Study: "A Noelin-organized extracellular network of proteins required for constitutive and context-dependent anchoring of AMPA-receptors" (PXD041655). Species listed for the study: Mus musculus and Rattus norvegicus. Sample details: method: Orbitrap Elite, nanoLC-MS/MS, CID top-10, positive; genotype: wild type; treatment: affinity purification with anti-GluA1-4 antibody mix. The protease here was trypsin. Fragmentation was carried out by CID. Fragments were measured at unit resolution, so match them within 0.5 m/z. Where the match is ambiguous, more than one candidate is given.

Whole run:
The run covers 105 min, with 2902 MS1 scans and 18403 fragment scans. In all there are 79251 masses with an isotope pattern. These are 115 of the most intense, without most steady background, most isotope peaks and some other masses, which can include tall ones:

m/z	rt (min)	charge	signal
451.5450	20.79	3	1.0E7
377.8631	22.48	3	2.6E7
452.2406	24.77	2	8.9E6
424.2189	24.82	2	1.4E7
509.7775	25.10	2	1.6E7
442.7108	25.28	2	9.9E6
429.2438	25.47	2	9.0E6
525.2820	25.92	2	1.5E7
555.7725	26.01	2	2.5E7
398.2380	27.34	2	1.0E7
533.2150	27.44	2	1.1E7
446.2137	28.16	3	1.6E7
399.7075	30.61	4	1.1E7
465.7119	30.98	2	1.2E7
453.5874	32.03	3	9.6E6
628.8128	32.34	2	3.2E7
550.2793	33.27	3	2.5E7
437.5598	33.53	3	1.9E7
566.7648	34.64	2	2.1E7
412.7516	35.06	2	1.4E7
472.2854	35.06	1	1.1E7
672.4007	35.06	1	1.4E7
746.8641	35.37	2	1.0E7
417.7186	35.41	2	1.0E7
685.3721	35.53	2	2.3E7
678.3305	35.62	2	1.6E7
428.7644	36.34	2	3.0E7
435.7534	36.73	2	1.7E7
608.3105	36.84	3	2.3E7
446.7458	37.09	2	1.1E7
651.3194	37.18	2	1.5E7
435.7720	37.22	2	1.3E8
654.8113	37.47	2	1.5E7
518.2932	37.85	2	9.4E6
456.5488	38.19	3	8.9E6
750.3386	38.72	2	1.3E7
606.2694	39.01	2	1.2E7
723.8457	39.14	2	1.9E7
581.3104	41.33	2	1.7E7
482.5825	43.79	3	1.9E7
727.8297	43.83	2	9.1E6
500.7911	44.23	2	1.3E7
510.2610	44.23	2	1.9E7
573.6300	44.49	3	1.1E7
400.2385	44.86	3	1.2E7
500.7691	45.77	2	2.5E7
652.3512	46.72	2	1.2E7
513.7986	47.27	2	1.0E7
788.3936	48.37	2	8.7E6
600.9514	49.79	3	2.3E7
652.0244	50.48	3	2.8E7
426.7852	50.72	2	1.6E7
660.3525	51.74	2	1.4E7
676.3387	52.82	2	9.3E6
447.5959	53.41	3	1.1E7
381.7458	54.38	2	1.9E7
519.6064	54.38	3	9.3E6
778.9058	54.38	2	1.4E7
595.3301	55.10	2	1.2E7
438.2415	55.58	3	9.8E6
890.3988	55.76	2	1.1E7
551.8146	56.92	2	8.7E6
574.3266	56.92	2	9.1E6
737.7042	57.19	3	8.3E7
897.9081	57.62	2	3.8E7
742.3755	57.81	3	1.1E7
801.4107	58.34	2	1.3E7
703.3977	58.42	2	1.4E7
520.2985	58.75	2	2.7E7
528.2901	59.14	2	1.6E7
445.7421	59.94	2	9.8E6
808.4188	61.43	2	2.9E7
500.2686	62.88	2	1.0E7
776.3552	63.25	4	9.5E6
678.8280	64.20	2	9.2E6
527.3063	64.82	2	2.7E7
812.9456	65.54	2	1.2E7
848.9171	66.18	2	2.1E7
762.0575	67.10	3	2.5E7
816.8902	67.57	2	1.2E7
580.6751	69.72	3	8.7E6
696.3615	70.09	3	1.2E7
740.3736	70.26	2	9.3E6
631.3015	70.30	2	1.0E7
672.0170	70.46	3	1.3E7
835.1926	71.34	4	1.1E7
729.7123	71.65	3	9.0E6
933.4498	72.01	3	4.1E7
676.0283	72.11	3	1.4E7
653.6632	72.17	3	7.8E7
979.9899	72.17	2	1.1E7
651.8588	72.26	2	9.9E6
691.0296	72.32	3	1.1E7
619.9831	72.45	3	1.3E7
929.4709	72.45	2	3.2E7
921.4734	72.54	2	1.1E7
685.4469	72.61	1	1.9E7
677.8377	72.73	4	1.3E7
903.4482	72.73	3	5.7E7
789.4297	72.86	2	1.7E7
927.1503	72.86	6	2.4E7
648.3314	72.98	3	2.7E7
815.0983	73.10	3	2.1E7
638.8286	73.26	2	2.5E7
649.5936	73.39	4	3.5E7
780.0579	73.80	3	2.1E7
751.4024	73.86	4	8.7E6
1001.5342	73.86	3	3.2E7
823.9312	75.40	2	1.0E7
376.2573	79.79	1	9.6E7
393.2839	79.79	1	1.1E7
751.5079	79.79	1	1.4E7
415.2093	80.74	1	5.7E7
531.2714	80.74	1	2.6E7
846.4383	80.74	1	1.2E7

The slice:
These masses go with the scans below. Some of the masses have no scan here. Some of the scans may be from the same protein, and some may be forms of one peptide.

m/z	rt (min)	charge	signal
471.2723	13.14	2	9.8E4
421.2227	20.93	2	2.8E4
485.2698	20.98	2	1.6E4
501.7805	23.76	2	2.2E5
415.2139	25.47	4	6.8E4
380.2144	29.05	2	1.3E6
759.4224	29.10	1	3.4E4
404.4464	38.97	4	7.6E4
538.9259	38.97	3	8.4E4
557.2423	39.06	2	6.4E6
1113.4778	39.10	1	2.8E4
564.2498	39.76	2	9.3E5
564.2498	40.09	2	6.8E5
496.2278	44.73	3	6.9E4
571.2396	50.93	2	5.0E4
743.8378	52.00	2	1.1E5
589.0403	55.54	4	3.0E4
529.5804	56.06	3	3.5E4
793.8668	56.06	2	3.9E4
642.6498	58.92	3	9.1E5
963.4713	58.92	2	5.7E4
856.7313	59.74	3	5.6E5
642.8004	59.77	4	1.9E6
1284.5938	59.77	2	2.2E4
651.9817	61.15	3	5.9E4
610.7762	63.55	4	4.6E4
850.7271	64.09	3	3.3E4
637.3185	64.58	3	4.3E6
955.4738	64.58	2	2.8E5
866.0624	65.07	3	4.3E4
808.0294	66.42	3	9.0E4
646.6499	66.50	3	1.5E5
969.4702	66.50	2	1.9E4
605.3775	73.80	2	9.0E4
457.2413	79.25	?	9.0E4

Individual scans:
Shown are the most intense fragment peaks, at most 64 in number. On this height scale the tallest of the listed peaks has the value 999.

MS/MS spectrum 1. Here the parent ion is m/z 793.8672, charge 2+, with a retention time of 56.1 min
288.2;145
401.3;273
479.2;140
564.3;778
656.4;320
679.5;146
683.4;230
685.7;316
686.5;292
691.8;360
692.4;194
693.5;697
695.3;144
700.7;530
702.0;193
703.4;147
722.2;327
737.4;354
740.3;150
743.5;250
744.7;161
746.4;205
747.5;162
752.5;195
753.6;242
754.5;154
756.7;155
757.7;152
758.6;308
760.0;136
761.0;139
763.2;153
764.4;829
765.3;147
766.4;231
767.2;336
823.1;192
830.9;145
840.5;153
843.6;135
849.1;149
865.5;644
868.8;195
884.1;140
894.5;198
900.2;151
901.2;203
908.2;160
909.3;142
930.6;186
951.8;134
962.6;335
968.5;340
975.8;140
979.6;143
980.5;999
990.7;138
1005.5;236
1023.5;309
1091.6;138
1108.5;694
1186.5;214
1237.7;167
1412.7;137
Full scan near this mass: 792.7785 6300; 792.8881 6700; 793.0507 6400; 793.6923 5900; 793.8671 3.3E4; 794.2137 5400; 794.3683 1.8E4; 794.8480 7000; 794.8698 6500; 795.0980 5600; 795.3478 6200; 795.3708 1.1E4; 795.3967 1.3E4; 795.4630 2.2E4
Peak identities:
980.5 → y8
764.4 → y6
564.3 → y4
693.5 → y5
1108.5 → y9
865.5 → y7
700.7 → y11^2+
722.2 → b6
1023.5 → b9
758.6 → y12^2+
401.3 → y3
1005.5 → b9-H2O
1186.5 → b10
746.4 → y6-H2O
894.5 → b8
823.1 → b7
1237.7 → y10
765.3 → y6 iso1
288.2 → y2
479.2 → b4
1091.6 → y9-NH3
1412.7 → b12
Leading candidate: ADYEQDTAEYLLR
Est. probability: 99%
Runners-up: none close

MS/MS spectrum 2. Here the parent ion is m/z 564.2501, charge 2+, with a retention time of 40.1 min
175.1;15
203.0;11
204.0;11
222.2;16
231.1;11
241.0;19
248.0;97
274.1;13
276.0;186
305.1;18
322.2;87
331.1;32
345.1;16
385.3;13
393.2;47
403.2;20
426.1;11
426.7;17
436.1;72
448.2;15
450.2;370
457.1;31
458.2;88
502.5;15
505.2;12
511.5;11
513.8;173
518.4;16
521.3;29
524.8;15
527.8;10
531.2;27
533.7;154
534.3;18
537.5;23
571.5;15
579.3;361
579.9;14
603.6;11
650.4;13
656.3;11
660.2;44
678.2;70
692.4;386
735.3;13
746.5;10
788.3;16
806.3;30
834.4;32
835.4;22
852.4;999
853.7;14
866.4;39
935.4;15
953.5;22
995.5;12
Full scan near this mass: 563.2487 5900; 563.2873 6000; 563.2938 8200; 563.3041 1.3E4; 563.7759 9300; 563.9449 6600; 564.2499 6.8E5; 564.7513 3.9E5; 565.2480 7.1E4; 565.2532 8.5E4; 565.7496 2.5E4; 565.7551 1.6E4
Peak identities:
852.4 → y7
692.4 → y6
450.2 → y4
579.3 → y5
276.0 → b2
513.8 → y8^2+
248.0 → a2
322.2 → y2
436.1 → b3
678.2 → b5
393.2 → y3
660.2 → b5-H2O
834.4 → y7-H2O
806.3 → b7
521.3 → a4
531.2 → b4-H2O
953.5 → b8
Leading candidate: TC[Propionamide]C[Carbamidomethyl]LEGAFR
Est. probability: 90%
Runners-up: none close

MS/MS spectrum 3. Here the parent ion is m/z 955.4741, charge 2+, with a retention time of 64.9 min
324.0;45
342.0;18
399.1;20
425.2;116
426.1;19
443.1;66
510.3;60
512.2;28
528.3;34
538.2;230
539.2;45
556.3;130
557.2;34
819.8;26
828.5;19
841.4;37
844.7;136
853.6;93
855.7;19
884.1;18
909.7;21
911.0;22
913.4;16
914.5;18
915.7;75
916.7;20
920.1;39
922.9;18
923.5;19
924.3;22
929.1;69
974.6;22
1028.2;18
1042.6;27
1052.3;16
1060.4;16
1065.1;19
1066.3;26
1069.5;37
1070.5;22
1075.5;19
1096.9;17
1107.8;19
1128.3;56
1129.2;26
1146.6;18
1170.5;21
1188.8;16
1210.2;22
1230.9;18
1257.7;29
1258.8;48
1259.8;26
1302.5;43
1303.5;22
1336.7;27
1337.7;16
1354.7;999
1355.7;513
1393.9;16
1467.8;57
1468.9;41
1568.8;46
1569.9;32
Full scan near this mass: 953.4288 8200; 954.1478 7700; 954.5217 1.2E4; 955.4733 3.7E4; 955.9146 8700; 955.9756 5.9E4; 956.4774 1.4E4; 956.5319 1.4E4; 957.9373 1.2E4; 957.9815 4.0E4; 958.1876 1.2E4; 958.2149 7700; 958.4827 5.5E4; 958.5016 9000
Peak identities:
1354.7 → y12
1355.7 → y12 iso1
538.2 → b5-H2O
844.7 → y15-H2O^2+
556.3 → b5
425.2 → b4-H2O
853.6 → y15^2+
443.1 → b4
1467.8 → y13
1568.8 → y14
324.0 → b3-H2O
1468.9 → y13 iso1
528.3 → a5
557.2 → b5 iso1
1569.9 → y14 iso1
1257.7 → y11
1336.7 → y12-H2O
1170.5 → y10
426.1 → b4-H2O iso1
1337.7 → y12-H2O iso1
Leading candidate: GFHTIPSTDISMFTLSR
Est. probability: 98%
Runners-up: none close

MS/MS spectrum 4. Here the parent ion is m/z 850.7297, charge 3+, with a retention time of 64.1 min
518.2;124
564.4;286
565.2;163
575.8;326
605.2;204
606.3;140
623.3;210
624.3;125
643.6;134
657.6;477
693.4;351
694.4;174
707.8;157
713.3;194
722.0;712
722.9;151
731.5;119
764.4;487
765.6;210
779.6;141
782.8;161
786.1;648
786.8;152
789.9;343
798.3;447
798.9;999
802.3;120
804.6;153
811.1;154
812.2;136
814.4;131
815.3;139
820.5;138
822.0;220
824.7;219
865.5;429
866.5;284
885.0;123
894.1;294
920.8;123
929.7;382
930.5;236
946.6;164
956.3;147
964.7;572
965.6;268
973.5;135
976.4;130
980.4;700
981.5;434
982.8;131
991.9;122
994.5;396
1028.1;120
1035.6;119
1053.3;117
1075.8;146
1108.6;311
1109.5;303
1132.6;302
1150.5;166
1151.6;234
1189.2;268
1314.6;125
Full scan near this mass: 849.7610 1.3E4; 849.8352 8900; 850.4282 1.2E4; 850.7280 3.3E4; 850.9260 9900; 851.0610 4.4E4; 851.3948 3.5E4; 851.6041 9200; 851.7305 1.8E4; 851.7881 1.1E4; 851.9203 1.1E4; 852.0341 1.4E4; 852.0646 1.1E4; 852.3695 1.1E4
Peak identities: -
Leading candidate: unassigned

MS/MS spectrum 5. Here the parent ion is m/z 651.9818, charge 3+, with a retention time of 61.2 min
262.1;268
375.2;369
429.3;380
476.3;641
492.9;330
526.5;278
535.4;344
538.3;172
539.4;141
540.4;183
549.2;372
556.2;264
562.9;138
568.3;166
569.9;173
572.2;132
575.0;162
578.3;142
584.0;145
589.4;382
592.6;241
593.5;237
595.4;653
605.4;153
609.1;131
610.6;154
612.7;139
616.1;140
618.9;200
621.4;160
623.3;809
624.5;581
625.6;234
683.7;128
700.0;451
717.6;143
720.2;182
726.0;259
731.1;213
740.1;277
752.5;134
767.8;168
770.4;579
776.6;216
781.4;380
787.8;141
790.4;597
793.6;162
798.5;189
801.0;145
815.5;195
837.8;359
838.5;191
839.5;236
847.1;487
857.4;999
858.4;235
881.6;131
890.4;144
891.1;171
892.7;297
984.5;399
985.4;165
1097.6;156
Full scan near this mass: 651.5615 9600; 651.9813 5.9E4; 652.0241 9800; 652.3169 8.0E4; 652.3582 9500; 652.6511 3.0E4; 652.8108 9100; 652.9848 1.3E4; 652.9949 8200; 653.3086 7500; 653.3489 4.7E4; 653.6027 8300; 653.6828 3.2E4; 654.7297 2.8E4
Peak identities:
857.4 → y7
623.3 → y5
476.3 → y4
790.4 → b14^2+
770.4 → y6
847.1 → b15^2+
700.0 → y12^2+
984.5 → b9
429.3 → y7^2+
781.4 → b14-H2O^2+
549.2 → b10^2+
375.2 → y3
837.8 → b15-H2O^2+
492.9 → b9^2+
740.1 → b13^2+
262.1 → y2
556.2 → b5
858.4 → y7 iso1
540.4 → b10-H2O^2+
985.4 → b9 iso1
1097.6 → b10
584.0 → b11-H2O^2+ or y15^3+
890.4 → b16^2+
881.6 → b16-H2O^2+
Leading candidate: GFHTIPS[Formyl]TDISM[Oxidation]FTLSR
Est. probability: 70%
Runners-up: GFHTIPST[Formyl]DISM[Oxidation]FTLSR (15%)

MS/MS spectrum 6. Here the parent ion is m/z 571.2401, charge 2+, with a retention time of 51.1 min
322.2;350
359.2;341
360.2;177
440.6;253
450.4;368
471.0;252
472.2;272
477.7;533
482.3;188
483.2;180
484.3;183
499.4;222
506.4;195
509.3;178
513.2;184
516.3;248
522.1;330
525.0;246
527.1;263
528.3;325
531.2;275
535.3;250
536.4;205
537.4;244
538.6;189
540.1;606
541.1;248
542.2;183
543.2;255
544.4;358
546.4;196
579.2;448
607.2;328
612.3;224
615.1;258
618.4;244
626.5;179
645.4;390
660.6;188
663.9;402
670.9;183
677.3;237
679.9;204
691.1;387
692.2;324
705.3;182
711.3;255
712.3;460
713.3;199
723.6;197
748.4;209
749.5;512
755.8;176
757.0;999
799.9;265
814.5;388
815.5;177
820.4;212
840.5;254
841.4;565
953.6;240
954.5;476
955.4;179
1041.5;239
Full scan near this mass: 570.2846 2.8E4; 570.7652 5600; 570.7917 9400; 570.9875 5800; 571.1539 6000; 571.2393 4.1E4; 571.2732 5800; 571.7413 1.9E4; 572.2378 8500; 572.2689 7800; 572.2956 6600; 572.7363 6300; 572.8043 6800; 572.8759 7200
Peak identities:
579.2 → y5
450.4 → y4
322.2 → y2
820.4 → b7
Leading candidate: [Formyl]-TC[Carbamidomethyl]C[Carbamidomethyl]LEGAFR
Est. probability: 35%
Runners-up: none close

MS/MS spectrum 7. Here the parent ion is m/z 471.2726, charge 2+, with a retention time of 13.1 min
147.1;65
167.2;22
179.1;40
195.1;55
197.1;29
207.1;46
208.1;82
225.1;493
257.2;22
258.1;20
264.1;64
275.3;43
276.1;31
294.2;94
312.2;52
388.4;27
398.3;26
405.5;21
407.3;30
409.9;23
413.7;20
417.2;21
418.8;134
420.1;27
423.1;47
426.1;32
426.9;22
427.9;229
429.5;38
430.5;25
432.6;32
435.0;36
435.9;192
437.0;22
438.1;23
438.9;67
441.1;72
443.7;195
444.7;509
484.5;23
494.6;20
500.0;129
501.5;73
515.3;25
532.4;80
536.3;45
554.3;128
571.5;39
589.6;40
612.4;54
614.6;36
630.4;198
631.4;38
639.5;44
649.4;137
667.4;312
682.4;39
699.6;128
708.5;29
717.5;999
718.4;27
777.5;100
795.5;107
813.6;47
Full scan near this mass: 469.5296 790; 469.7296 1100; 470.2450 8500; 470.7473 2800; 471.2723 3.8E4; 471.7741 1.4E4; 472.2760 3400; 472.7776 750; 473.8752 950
Peak identities:
717.5 → y6
225.1 → b2
667.4 → b6
427.9 → y7^2+
630.4 → y5
649.4 → b6-H2O
418.8 → y7-H2O^2+
699.6 → y6-H2O
554.3 → b5
795.5 → b7
777.5 → b7-H2O
294.2 → b3-H2O
208.1 → b2-NH3
501.5 → y4
147.1 → y1
612.4 → y5-H2O
312.2 → b3
423.1 → b4-H2O
207.1 → b2-H2O
536.3 → b5-H2O
275.3 → y2
631.4 → y5 iso1
197.1 → a2
388.4 → y3
718.4 → y6 iso1
257.2 → y2-H2O
Leading candidate: SHSELLKK
Est. probability: 95%
Runners-up: none close

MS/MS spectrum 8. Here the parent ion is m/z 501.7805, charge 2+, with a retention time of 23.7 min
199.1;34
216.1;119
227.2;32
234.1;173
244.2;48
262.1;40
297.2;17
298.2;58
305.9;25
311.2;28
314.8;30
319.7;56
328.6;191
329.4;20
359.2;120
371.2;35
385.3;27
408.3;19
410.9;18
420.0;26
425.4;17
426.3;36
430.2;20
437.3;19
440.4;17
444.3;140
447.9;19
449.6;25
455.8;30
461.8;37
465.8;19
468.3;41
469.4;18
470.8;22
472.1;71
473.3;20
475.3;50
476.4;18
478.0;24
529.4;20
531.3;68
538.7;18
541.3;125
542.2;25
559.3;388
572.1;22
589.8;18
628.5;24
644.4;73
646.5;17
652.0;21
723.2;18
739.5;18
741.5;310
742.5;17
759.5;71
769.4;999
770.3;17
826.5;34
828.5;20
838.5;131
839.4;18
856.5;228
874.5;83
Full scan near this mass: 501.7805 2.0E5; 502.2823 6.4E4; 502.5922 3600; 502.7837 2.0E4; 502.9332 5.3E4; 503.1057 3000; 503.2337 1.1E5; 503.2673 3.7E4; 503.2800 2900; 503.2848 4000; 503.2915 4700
Peak identities:
769.4 → b7
559.3 → b5
856.5 → b8
328.6 → b6^2+
234.1 → y2
444.3 → y4
838.5 → b8-H2O
541.3 → b5-H2O
359.2 → b3
216.1 → a2 or y2-H2O
644.4 → y6
759.5 → y7
244.2 → b2
426.3 → y4-H2O
227.2 → b2-NH3
828.5 → a8
770.3 → b7 iso1
Leading candidate: SRDLSPISK
Est. probability: 99%
Runners-up: none close

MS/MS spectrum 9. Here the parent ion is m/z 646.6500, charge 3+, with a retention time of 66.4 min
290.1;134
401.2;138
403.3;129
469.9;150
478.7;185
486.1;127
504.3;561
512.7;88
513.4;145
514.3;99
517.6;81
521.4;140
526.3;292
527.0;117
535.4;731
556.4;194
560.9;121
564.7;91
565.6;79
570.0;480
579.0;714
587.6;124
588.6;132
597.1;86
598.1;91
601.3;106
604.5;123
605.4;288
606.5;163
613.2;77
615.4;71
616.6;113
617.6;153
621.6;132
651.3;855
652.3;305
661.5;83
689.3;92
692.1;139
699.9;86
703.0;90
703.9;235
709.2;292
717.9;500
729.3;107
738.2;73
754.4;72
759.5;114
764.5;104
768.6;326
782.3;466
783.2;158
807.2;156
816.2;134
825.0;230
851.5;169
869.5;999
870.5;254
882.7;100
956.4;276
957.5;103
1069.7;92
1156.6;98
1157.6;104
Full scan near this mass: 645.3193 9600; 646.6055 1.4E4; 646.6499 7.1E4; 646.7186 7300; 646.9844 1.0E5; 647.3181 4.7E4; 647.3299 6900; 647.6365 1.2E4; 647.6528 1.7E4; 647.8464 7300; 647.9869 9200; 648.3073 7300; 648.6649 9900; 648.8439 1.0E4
Peak identities:
869.5 → y7
651.3 → y5
535.4 → b10^2+
579.0 → b11^2+
504.3 → y4
717.9 → b13^2+
570.0 → b11-H2O^2+
782.3 → y6
768.6 → b14^2+
652.3 → y5 iso1
526.3 → b10-H2O^2+
956.4 → b9
870.5 → y7 iso1
825.0 → b15^2+
556.4 → b5
478.7 → b9^2+
783.2 → y6 iso1
469.9 → b9-H2O^2+
692.1 → y12^2+
816.2 → b15-H2O^2+
290.1 → y2
403.3 → y3
759.5 → b14-H2O^2+
957.5 → b9 iso1
882.7 → b16^2+
1156.6 → b11
1069.7 → b10
Leading candidate: GFHTIPSTDISMFTLS[Formyl]R
Est. probability: 90%
Runners-up: none close

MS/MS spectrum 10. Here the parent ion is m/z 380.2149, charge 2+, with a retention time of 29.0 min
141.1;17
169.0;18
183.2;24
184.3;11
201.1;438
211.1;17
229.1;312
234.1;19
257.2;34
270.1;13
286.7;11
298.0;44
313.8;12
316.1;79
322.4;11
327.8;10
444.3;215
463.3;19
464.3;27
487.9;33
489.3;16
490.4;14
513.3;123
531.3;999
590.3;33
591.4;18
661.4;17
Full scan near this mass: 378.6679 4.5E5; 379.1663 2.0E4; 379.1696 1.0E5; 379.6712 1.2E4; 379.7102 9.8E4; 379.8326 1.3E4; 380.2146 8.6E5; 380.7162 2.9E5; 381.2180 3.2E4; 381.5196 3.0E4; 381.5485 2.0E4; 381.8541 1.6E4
Against scan 8, this peptide measures about 243.13 Da lighter. Recurring here: scan 8's y2 and y4. Moved by the same mass: that scan's b5 to 316.1 (b3 here).
Peak identities:
531.3 → y5
201.1 → a2
229.1 → b2
444.3 → y4
513.3 → y5-H2O
316.1 → b3
298.0 → b3-H2O
257.2 → y5-H2O^2+
234.1 → y2
Leading candidate: DLSPISK
Est. probability: 98%
Runners-up: none close

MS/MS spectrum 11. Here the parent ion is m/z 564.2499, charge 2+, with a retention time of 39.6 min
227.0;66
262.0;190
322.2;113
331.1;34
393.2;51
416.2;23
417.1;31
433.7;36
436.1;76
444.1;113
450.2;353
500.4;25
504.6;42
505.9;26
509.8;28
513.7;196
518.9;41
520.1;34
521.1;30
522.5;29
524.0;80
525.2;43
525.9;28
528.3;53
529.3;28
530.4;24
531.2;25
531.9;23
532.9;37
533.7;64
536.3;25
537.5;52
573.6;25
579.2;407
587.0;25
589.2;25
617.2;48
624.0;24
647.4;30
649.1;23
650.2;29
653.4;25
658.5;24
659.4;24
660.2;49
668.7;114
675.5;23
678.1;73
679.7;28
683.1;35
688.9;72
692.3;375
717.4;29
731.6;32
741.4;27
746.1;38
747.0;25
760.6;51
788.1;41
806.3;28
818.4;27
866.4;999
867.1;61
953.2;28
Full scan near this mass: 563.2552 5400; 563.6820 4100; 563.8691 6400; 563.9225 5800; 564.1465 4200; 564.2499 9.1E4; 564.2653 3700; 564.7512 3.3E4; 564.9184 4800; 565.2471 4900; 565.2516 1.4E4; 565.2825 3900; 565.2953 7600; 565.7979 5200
The same precursor as scan 2. A modification may sit on another residue here, which would move the fragments between the two sites. Shared peaks include that scan's b5, b7, y2, y3, y4, y5, y6 and y8^2+.
Peak identities:
866.4 → y7
579.2 → y5
692.3 → y6
450.2 → y4
513.7 → y8^2+
262.0 → b2
322.2 → y2
436.1 → b3
678.1 → b5
393.2 → y3
660.2 → b5-H2O
650.2 → a5
806.3 → b7
531.2 → b4-H2O
Leading candidate: TC[Carbamidomethyl]C[Propionamide]LEGAFR
Est. probability: 90%
Runners-up: none close

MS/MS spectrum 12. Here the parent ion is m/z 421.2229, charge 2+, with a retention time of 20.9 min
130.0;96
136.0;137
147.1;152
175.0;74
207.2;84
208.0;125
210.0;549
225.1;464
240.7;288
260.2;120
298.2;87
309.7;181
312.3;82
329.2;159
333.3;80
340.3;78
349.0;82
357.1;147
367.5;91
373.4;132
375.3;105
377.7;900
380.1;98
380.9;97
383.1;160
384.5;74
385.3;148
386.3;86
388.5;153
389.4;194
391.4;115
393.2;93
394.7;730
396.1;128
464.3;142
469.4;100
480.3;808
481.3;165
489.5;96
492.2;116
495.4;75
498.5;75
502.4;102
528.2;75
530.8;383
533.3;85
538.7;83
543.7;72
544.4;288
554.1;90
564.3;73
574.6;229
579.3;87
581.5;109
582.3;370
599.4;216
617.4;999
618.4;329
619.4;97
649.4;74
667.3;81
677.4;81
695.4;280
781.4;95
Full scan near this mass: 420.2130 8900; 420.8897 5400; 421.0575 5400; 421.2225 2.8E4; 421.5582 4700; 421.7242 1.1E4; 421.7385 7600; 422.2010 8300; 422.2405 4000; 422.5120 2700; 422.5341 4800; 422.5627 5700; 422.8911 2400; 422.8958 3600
Relative to scan 7, this peptide measures about 100.10 Da lighter. The peaks in common include that scan's b2 and y1. Shifted by that mass, divided by the ion's charge: that scan's b7 to 695.4 (b6 here), y6 to 617.4 (y5 here), y7^2+ to 377.7 (y6^2+ here).
Peak identities:
617.4 → y5
377.7 → y6^2+
225.1 → b2
582.3 → b5
618.4 → y5 iso1
695.4 → b6
599.4 → y5-H2O
147.1 → y1
373.4 → y3
260.2 → y2
502.4 → y4
207.2 → b2-H2O
677.4 → b6-H2O
340.3 → b3
564.3 → b5-H2O
Leading candidate: SHS[Formyl]ELLK
Est. probability: 85%
Runners-up: none close

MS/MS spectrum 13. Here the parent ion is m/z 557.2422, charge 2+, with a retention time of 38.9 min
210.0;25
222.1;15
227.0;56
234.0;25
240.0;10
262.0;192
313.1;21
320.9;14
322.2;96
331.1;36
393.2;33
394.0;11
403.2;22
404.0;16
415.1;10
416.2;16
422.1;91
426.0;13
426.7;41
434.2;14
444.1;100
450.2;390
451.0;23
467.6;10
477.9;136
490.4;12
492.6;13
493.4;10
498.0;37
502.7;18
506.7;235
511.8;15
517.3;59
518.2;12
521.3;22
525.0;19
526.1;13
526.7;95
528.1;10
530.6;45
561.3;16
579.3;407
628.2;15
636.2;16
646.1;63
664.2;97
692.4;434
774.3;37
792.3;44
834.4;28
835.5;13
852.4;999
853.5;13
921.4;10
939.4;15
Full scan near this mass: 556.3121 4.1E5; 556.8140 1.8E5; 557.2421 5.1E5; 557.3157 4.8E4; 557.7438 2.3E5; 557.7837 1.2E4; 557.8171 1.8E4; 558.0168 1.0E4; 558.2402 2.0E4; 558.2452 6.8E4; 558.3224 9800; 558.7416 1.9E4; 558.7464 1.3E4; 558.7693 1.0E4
Against scan 11, this peptide measures about 14.02 Da lighter. Recurring here: that scan's b2, y2, y3, y4, y5 and y6. Shifted by that mass, divided by the ion's charge: scan 11's b3 to 422.1, b5 to 664.2, b7 to 792.3, y7 to 852.4, y8^2+ to 506.7.
Peak identities:
852.4 → y7
692.4 → y6
579.3 → y5
450.2 → y4
506.7 → y8^2+
262.0 → b2
664.2 → b5
322.2 → y2
422.1 → b3
646.1 → b5-H2O
517.3 → b4-H2O
792.3 → b7
426.7 → y7^2+
774.3 → b7-H2O
393.2 → y3
834.4 → y7-H2O
234.0 → a2
835.5 → y7-H2O iso1
853.5 → y7 iso1
518.2 → b4-H2O iso1
Leading candidate: TC[Carbamidomethyl]C[Carbamidomethyl]LEGAFR
Est. probability: 99%
Runners-up: none close

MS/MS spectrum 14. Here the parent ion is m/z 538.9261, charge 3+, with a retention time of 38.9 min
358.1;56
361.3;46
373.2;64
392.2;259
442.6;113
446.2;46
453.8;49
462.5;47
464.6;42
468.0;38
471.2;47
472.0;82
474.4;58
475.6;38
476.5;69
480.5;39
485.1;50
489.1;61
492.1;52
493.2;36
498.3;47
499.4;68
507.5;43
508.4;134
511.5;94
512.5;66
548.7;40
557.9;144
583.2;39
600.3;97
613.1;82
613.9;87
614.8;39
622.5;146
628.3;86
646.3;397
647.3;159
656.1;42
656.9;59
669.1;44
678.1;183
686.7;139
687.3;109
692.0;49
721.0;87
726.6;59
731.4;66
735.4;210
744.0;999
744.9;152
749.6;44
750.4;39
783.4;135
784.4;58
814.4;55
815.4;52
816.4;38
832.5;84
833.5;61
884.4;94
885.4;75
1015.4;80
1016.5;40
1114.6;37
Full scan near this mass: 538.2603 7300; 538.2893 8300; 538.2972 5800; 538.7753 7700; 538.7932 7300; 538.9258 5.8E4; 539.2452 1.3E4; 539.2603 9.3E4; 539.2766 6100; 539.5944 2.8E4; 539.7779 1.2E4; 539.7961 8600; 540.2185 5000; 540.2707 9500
Peak identities:
744.0 → y12^2+
646.3 → y5
392.2 → y6^2+
647.3 → y5 iso1
622.5 → y10^2+
557.9 → y9^2+
686.7 → y11^2+
783.4 → y6
508.4 → y8^2+
442.6 → y7^2+
600.3 → b5
884.4 → y7
721.0 → b12^2+
832.5 → b7
1015.4 → y8
731.4 → b6
474.4 → y3
784.4 → y6 iso1
814.4 → b7-H2O
361.3 → y2
1016.5 → y8 iso1
583.2 → b5-NH3
1114.6 → y9
Leading candidate: KNEEVMTHS[Formyl]GLWR
Est. probability: 85%
Runners-up: none close

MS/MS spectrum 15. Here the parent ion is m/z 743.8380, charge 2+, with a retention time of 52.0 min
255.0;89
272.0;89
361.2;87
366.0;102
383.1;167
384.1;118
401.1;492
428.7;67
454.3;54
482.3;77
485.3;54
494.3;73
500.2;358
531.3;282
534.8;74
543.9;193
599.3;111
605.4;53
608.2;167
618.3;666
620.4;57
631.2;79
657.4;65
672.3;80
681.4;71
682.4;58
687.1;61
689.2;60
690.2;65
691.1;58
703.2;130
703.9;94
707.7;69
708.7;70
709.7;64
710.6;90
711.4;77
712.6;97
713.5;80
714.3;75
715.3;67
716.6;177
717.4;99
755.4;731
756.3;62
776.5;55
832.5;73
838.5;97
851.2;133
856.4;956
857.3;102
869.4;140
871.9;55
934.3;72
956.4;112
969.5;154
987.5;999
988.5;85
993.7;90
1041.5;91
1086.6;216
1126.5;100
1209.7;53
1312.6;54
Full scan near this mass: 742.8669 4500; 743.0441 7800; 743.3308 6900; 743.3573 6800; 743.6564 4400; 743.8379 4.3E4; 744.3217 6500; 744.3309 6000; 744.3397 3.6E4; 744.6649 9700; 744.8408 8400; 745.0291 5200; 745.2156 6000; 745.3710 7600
Peak identities:
987.5 → y8
856.4 → y7
755.4 → y6
618.3 → y5
401.1 → b3
500.2 → b4
531.3 → y4
1086.6 → y9
543.9 → y9^2+
608.2 → y10^2+
383.1 → b3-H2O
969.5 → y8-H2O
869.4 → b7
956.4 → b8
599.3 → y10-H2O^2+
857.3 → y7 iso1
1126.5 → b10
838.5 → y7-H2O
272.0 → b2
255.0 → b2-NH3
361.2 → y2
988.5 → y8 iso1
631.2 → b5
482.3 → b4-H2O
534.8 → y9-H2O^2+
494.3 → y8^2+
428.7 → y7^2+
756.3 → y6 iso1
1312.6 → b11
485.3 → y8-H2O^2+
Leading candidate: [Formyl]-NEEVMTHSGLWR
Est. probability: 80%
Runners-up: none close

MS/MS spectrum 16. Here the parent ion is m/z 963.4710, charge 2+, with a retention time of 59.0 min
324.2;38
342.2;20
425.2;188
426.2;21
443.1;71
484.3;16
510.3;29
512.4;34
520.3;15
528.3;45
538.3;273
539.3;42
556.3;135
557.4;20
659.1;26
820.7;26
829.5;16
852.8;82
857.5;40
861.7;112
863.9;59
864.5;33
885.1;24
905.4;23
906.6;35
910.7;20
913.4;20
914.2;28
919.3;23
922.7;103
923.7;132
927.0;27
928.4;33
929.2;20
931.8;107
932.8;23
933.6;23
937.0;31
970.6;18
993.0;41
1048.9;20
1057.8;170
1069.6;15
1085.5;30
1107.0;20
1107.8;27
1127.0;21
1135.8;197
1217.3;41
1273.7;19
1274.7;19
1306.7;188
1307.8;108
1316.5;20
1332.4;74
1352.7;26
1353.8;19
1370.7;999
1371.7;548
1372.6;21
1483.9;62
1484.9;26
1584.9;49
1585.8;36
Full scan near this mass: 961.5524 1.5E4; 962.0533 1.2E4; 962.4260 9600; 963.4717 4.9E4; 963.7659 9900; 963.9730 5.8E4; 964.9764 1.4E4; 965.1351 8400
Against scan 3, the neutral mass is about 15.99 Da heavier. Recurring here: scan 3's b4 and b5. Moved by the same mass, divided by the ion's charge: that scan's y12 to 1370.7, y13 to 1483.9, y14 to 1584.9, y15^2+ to 861.7.
Peak identities:
1370.7 → y12
1371.7 → y12 iso1
538.3 → b5-H2O
425.2 → b4-H2O
556.3 → b5
861.7 → y15^2+
852.8 → y15-H2O^2+
443.1 → b4
1483.9 → y13
1584.9 → y14
528.3 → a5
539.3 → b5-H2O iso1
857.5 → y7
324.2 → b3-H2O
1585.8 → y14 iso1
928.4 → a9
1085.5 → y9
1484.9 → y13 iso1
1352.7 → y12-H2O
426.2 → b4-H2O iso1
557.4 → b5 iso1
342.2 → b3
1069.6 → b10
Leading candidate: GFHTIPSTDISM[Oxidation]FTLSR
Est. probability: 99%
Runners-up: none close

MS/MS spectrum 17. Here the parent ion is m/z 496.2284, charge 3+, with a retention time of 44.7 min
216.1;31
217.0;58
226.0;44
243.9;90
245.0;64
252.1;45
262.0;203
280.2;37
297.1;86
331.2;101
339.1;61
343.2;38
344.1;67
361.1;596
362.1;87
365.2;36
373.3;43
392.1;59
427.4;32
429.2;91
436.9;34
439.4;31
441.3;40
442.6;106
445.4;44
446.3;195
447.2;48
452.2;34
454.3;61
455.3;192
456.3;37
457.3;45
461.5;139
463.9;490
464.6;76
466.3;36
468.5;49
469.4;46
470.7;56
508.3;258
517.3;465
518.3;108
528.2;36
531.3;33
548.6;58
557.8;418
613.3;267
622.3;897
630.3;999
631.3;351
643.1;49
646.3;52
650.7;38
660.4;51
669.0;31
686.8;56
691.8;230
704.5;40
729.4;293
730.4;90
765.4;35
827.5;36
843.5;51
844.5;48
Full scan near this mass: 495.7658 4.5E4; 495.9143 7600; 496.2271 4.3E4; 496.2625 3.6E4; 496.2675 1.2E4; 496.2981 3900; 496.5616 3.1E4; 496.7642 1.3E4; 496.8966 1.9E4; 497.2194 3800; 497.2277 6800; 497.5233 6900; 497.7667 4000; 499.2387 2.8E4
Peak identities: -
Leading candidate: no confident match

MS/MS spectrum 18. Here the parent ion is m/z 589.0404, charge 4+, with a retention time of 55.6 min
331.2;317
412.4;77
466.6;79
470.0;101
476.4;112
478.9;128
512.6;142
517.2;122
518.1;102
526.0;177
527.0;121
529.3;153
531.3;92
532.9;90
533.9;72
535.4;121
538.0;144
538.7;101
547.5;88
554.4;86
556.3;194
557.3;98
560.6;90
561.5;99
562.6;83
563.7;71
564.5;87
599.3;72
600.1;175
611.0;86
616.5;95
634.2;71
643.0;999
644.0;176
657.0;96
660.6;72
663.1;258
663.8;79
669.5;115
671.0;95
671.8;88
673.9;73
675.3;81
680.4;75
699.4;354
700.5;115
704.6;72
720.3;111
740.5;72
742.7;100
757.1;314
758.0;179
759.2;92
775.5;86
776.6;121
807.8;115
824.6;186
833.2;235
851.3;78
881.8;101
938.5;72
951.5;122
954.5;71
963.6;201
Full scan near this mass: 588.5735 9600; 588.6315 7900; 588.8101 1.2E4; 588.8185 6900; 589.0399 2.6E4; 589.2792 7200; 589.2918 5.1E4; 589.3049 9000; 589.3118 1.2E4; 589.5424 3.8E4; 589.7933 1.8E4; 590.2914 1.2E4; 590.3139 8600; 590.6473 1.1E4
Relative to scan 9, the neutral mass is about 415.20 Da heavier. Recurring here: scan 9's b5, b9^2+ and b10^2+.
Peak identities:
643.0 → y11^2+
699.4 → y12^2+
331.2 → y3
757.1 → y13^2+
833.2 → b15^2+
556.3 → b5
478.9 → b9^2+
776.6 → b14^2+
535.4 → b10^2+
807.8 → y14^2+
851.3 → y15^2+
740.5 → b7
938.5 → b9-H2O
599.3 → y10^2+
954.5 → b17^2+
Leading candidate: GFHTIPSTDISM[Oxidation]FTLSRDPSK
Est. probability: 99%
Runners-up: none close

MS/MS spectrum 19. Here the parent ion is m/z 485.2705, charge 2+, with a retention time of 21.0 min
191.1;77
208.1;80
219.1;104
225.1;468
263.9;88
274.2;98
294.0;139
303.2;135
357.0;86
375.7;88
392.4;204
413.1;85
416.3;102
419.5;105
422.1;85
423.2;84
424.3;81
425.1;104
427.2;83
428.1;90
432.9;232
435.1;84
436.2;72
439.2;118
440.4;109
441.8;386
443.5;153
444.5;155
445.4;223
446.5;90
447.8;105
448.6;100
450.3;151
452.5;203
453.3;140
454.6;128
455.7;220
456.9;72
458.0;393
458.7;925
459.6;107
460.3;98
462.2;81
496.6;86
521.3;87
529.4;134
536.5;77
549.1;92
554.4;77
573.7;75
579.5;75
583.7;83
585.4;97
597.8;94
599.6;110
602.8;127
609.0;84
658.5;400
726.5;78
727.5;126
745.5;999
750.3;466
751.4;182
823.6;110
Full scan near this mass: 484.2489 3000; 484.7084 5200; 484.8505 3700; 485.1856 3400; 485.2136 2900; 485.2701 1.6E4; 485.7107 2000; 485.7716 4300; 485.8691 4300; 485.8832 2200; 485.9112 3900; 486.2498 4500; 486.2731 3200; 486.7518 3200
Relative to scan 7, the neutral mass is about 28.00 Da heavier. Shared peaks include that scan's b2 and b5. Moved by the same mass: scan 7's b7 to 823.6, y2 to 303.2, y3 to 416.3, y4 to 529.4, y5 to 658.5.
Peak identities:
745.5 → y6
225.1 → b2
658.5 → y5
441.8 → y7^2+
303.2 → y2
529.4 → y4
823.6 → b7
416.3 → y3
208.1 → b2-NH3
554.4 → b5
Leading candidate: SHSELLK[Formyl]K
Est. probability: 85%
Runners-up: none close

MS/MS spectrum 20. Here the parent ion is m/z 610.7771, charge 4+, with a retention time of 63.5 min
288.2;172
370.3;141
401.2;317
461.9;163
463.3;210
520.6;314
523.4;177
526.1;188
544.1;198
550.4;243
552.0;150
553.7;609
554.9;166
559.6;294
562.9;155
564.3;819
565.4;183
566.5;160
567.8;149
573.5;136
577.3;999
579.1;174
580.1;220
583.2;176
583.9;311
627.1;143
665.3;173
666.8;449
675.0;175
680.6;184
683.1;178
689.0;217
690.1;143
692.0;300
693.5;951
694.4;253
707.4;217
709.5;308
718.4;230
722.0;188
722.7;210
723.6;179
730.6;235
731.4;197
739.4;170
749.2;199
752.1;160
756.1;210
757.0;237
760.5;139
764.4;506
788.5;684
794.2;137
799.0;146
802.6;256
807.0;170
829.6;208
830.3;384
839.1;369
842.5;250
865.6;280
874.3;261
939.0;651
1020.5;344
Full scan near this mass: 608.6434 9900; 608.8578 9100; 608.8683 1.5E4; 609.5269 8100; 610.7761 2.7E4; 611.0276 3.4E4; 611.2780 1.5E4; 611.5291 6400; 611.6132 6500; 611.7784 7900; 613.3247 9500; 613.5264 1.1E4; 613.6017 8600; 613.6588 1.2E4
Against scan 1, this peptide measures about 853.36 Da heavier. Recurring here: that scan's y2, y3, y4, y5 and y6.
Peak identities:
693.5 → y5
564.3 → y4
788.5 → b13^2+
939.0 → b16^2+
764.4 → y6
666.8 → b11^2+
839.1 → b14^2+
1020.5 → b17^2+
401.2 → y3
520.6 → b9^2+
865.6 → y7 or b15-H2O^2+
874.3 → b15^2+
694.4 → y5 iso1
463.3 → b8^2+
565.4 → y4 iso1
288.2 → y2
739.4 → b6
370.3 → b6^2+
794.2 → y13^2+
Leading candidate: IDHFPEDADYEQDTAEYLLR
Est. probability: 99%
Runners-up: none close

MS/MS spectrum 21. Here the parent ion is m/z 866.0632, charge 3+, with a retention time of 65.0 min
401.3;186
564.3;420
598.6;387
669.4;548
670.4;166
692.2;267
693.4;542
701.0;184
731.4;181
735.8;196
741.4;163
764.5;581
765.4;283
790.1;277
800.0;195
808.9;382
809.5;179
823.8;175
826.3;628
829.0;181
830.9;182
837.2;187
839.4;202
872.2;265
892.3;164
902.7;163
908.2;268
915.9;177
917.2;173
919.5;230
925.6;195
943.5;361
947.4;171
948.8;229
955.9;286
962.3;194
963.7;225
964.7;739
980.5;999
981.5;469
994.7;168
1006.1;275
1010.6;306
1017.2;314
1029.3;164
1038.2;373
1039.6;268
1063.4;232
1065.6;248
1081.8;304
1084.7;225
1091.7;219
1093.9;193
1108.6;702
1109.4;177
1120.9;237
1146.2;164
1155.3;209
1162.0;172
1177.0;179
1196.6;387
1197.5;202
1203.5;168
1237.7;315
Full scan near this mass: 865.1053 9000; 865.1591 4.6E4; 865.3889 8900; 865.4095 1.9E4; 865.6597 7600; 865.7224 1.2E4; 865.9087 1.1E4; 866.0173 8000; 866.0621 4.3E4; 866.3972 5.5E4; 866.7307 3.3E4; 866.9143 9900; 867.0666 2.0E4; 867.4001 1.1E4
Compared with scan 20, this peptide measures about 156.09 Da heavier. Recurring here: scan 20's y3, y4, y5 and y6. Moved by the same mass, divided by the ion's charge: that scan's b9^2+ to 598.6 (b10^2+ here), b14^2+ to 917.2 (b15^2+ here), b16^2+ to 1017.2 (b17^2+ here).
Peak identities:
980.5 → y8
964.7 → y16^2+
1108.6 → y9
764.5 → y6
669.4 → b5
693.4 → y5
981.5 → y8 iso1
564.3 → y4
1196.6 → b10
598.6 → b10^2+
808.9 → b13^2+
1038.2 → y17^2+
943.5 → b16-H2O^2+
1237.7 → y10
1017.2 → b17^2+
1010.6 → b8
765.4 → y6 iso1
1155.3 → b19^2+ or y19-H2O^2+
1197.5 → b10 iso1
800.0 → b13-H2O^2+
401.3 → y3
701.0 → y11^2+
1109.4 → y9 iso1
915.9 → y15^2+
917.2 → b15^2+
670.4 → b5 iso1
1146.2 → b19-H2O^2+
Leading candidate: K[Formyl]IDHFPEDADYEQDTAEYLLR
Est. probability: 75%
Runners-up: [Formyl]-KIDHFPEDADYEQDTAEYLLR (10%)

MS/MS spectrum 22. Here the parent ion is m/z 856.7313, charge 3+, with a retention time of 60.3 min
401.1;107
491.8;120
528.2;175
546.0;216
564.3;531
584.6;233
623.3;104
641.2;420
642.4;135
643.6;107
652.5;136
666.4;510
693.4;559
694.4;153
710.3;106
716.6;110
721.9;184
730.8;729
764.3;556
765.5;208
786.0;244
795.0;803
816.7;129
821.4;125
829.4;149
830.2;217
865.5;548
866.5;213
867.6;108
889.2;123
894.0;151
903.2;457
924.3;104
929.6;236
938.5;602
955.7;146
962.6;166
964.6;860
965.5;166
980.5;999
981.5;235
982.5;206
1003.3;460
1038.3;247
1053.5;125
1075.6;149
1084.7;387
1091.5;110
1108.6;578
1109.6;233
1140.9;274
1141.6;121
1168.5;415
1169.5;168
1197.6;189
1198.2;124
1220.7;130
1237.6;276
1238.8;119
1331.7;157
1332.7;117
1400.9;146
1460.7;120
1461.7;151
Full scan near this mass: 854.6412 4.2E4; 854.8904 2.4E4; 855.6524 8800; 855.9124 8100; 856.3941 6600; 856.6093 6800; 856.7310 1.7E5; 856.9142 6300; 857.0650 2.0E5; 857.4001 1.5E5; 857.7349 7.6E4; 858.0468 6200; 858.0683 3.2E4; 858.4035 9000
Relative to scan 20, the neutral mass is about 128.09 Da heavier. Shared peaks include that scan's y3, y4, y5 and y6. Moved by the same mass, divided by the ion's charge: scan 20's b11^2+ to 730.8 (b12^2+ here), b14^2+ to 903.2 (b15^2+ here), b15^2+ to 938.5 (b16^2+ here), b16^2+ to 1003.3 (b17^2+ here), b17^2+ to 1084.7 (b18^2+ here).
Peak identities:
980.5 → y8
964.6 → y16^2+
795.0 → b13^2+
730.8 → b12^2+
938.5 → b16^2+
1108.6 → y9
693.4 → y5
764.3 → y6
865.5 → y7
564.3 → y4
666.4 → b11^2+
1003.3 → b17^2+
903.2 → b15^2+
641.2 → b5
1168.5 → b10
1084.7 → b18^2+
1237.6 → y10
1140.9 → b19^2+
1038.3 → y17^2+
786.0 → b13-H2O^2+
929.6 → b16-H2O^2+
981.5 → y8 iso1
1109.6 → y9 iso1
866.5 → y7 iso1
765.5 → y6 iso1
1197.6 → b20^2+
721.9 → b12-H2O^2+
1169.5 → b10 iso1
1331.7 → b11
694.4 → y5 iso1
894.0 → b15-H2O^2+
1075.6 → b18-H2O^2+
1220.7 → y20^2+
1053.5 → b9
1460.7 → b12
491.8 → b8^2+
1238.8 → y10 iso1
1332.7 → b11 iso1
1091.5 → y9-NH3
401.1 → y3
623.3 → b5-H2O
Leading candidate: KIDHFPEDADYEQDTAEYLLR
Est. probability: 99%
Runners-up: none close

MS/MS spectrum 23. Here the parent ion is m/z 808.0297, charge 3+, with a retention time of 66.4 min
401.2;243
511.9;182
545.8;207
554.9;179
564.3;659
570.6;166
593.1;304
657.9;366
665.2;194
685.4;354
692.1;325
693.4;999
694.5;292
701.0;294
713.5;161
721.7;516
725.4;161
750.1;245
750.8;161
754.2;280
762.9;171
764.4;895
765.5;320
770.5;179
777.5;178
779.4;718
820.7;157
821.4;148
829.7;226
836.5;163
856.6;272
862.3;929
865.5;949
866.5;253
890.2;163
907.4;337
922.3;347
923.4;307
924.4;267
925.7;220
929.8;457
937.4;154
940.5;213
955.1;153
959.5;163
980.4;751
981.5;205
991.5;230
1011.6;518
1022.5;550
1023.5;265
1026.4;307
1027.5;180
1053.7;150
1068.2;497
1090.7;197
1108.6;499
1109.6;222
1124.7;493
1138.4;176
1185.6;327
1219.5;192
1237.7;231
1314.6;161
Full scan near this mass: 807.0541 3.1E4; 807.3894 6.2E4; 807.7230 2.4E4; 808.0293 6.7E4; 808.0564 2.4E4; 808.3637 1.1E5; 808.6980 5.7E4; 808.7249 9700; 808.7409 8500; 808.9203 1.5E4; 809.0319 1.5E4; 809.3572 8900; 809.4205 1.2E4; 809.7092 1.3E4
Relative to scan 20, this peptide measures about 18.01 Da lighter. Recurring here: scan 20's y3, y4, y5 and y6. Moved by the same mass, divided by the ion's charge: scan 20's b9^2+ to 511.9, b11^2+ to 657.9, b13^2+ to 779.4, b14^2+ to 829.7, b16^2+ to 929.8.
Peak identities:
693.4 → y5
865.5 → y7
764.4 → y6
980.4 → y8
779.4 → b13^2+
564.3 → y4
1022.5 → b9
1011.6 → b17^2+
721.7 → b12^2+
1108.6 → y9
1068.2 → b18^2+
1124.7 → b19^2+
929.8 → b16^2+
657.9 → b11^2+
907.4 → b8
1185.6 → b10
765.5 → y6 iso1
593.1 → b10^2+
701.0 → y11^2+
694.5 → y5 iso1
856.6 → b15-H2O^2+
1023.5 → b9 iso1
866.5 → y7 iso1
401.2 → y3
1237.7 → y10
829.7 → b14^2+
1109.6 → y9 iso1
981.5 → y8 iso1
511.9 → b9^2+
554.9 → y9^2+
770.5 → b13-H2O^2+ or y19^3+
836.5 → b7
1314.6 → b11
Leading candidate: IDHFPED[Dehydrated]ADYEQDTAEYLLR
Est. probability: 55%
Runners-up: IDHFPE[Dehydrated]DADYEQDTAEYLLR (10%); IDHFPEDAD[Dehydrated]YEQDTAEYLLR (10%); ID[Dehydrated]HFPEDADYEQDTAEYLLR (10%)

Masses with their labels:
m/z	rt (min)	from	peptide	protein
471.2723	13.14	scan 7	SHSELLKK	Cacng3 (or a close relative)
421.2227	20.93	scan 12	SHS[Formyl]ELLK	Cacng3 (or a close relative)
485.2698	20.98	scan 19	SHSELLK[Formyl]K	Cacng3 (or a close relative)
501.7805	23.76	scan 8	SRDLSPISK	Cacng3
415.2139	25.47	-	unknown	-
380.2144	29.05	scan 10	DLSPISK	Cacng3
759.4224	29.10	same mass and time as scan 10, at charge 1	DLSPISK	Cacng3
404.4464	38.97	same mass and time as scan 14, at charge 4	KNEEVMTHS[Formyl]GLWR	Cacng3 (or a close relative)
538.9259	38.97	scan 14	KNEEVMTHS[Formyl]GLWR	Cacng3 (or a close relative)
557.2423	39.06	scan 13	TC[Carbamidomethyl]C[Carbamidomethyl]LEGAFR	Cacng3
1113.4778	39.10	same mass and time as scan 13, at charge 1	TC[Carbamidomethyl]C[Carbamidomethyl]LEGAFR	Cacng3
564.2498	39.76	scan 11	TC[Carbamidomethyl]C[Propionamide]LEGAFR	Cacng3
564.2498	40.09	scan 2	TC[Propionamide]C[Carbamidomethyl]LEGAFR	Cacng3
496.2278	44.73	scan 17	unknown	-
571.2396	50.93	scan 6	[Formyl]-TC[Carbamidomethyl]C[Carbamidomethyl]LEGAFR (only a guess)	Cacng3, if the peptide is right
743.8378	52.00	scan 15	[Formyl]-NEEVMTHSGLWR (uncertain)	Cacng3 (or a close relative), if the peptide is right
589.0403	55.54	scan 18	GFHTIPSTDISM[Oxidation]FTLSRDPSK	Cacng3
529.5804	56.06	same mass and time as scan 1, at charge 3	ADYEQDTAEYLLR	Cacng3
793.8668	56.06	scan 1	ADYEQDTAEYLLR	Cacng3
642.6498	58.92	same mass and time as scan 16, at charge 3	GFHTIPSTDISM[Oxidation]FTLSR	Cacng3
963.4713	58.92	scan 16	GFHTIPSTDISM[Oxidation]FTLSR	Cacng3
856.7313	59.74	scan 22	KIDHFPEDADYEQDTAEYLLR	Cacng3
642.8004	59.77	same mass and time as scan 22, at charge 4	KIDHFPEDADYEQDTAEYLLR	Cacng3
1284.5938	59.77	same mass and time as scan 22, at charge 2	KIDHFPEDADYEQDTAEYLLR	Cacng3
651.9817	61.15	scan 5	GFHTIPS[Formyl]TDISM[Oxidation]FTLSR (site uncertain)	Cacng3
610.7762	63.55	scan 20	IDHFPEDADYEQDTAEYLLR	Cacng3
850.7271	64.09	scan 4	unknown	-
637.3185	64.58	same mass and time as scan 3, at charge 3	GFHTIPSTDISMFTLSR	Cacng3
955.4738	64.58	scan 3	GFHTIPSTDISMFTLSR	Cacng3
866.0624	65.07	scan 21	K[Formyl]IDHFPEDADYEQDTAEYLLR (site uncertain)	Cacng3
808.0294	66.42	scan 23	IDHFPED[Dehydrated]ADYEQDTAEYLLR (site uncertain)	Cacng3
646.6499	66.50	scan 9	GFHTIPSTDISMFTLS[Formyl]R	Cacng3
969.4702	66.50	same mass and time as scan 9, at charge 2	GFHTIPSTDISMFTLS[Formyl]R	Cacng3
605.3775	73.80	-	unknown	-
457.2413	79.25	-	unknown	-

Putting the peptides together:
- Scans 1, 2, 3, 5, 7, 8, 9, 10, 11, 12, 13, 14, 16, 18, 19, 20, 21, 22 and 23: 11 peptides of Voltage-dependent calcium channel gamma-3 subunit (Cacng3, Q9JJV5). These scans cover residues 53-74, 79-99, 211-218 and 244-273 of its 315 residues. 3 of the peptides could also come from a close relative. Scans 6 and 15 may belong here too.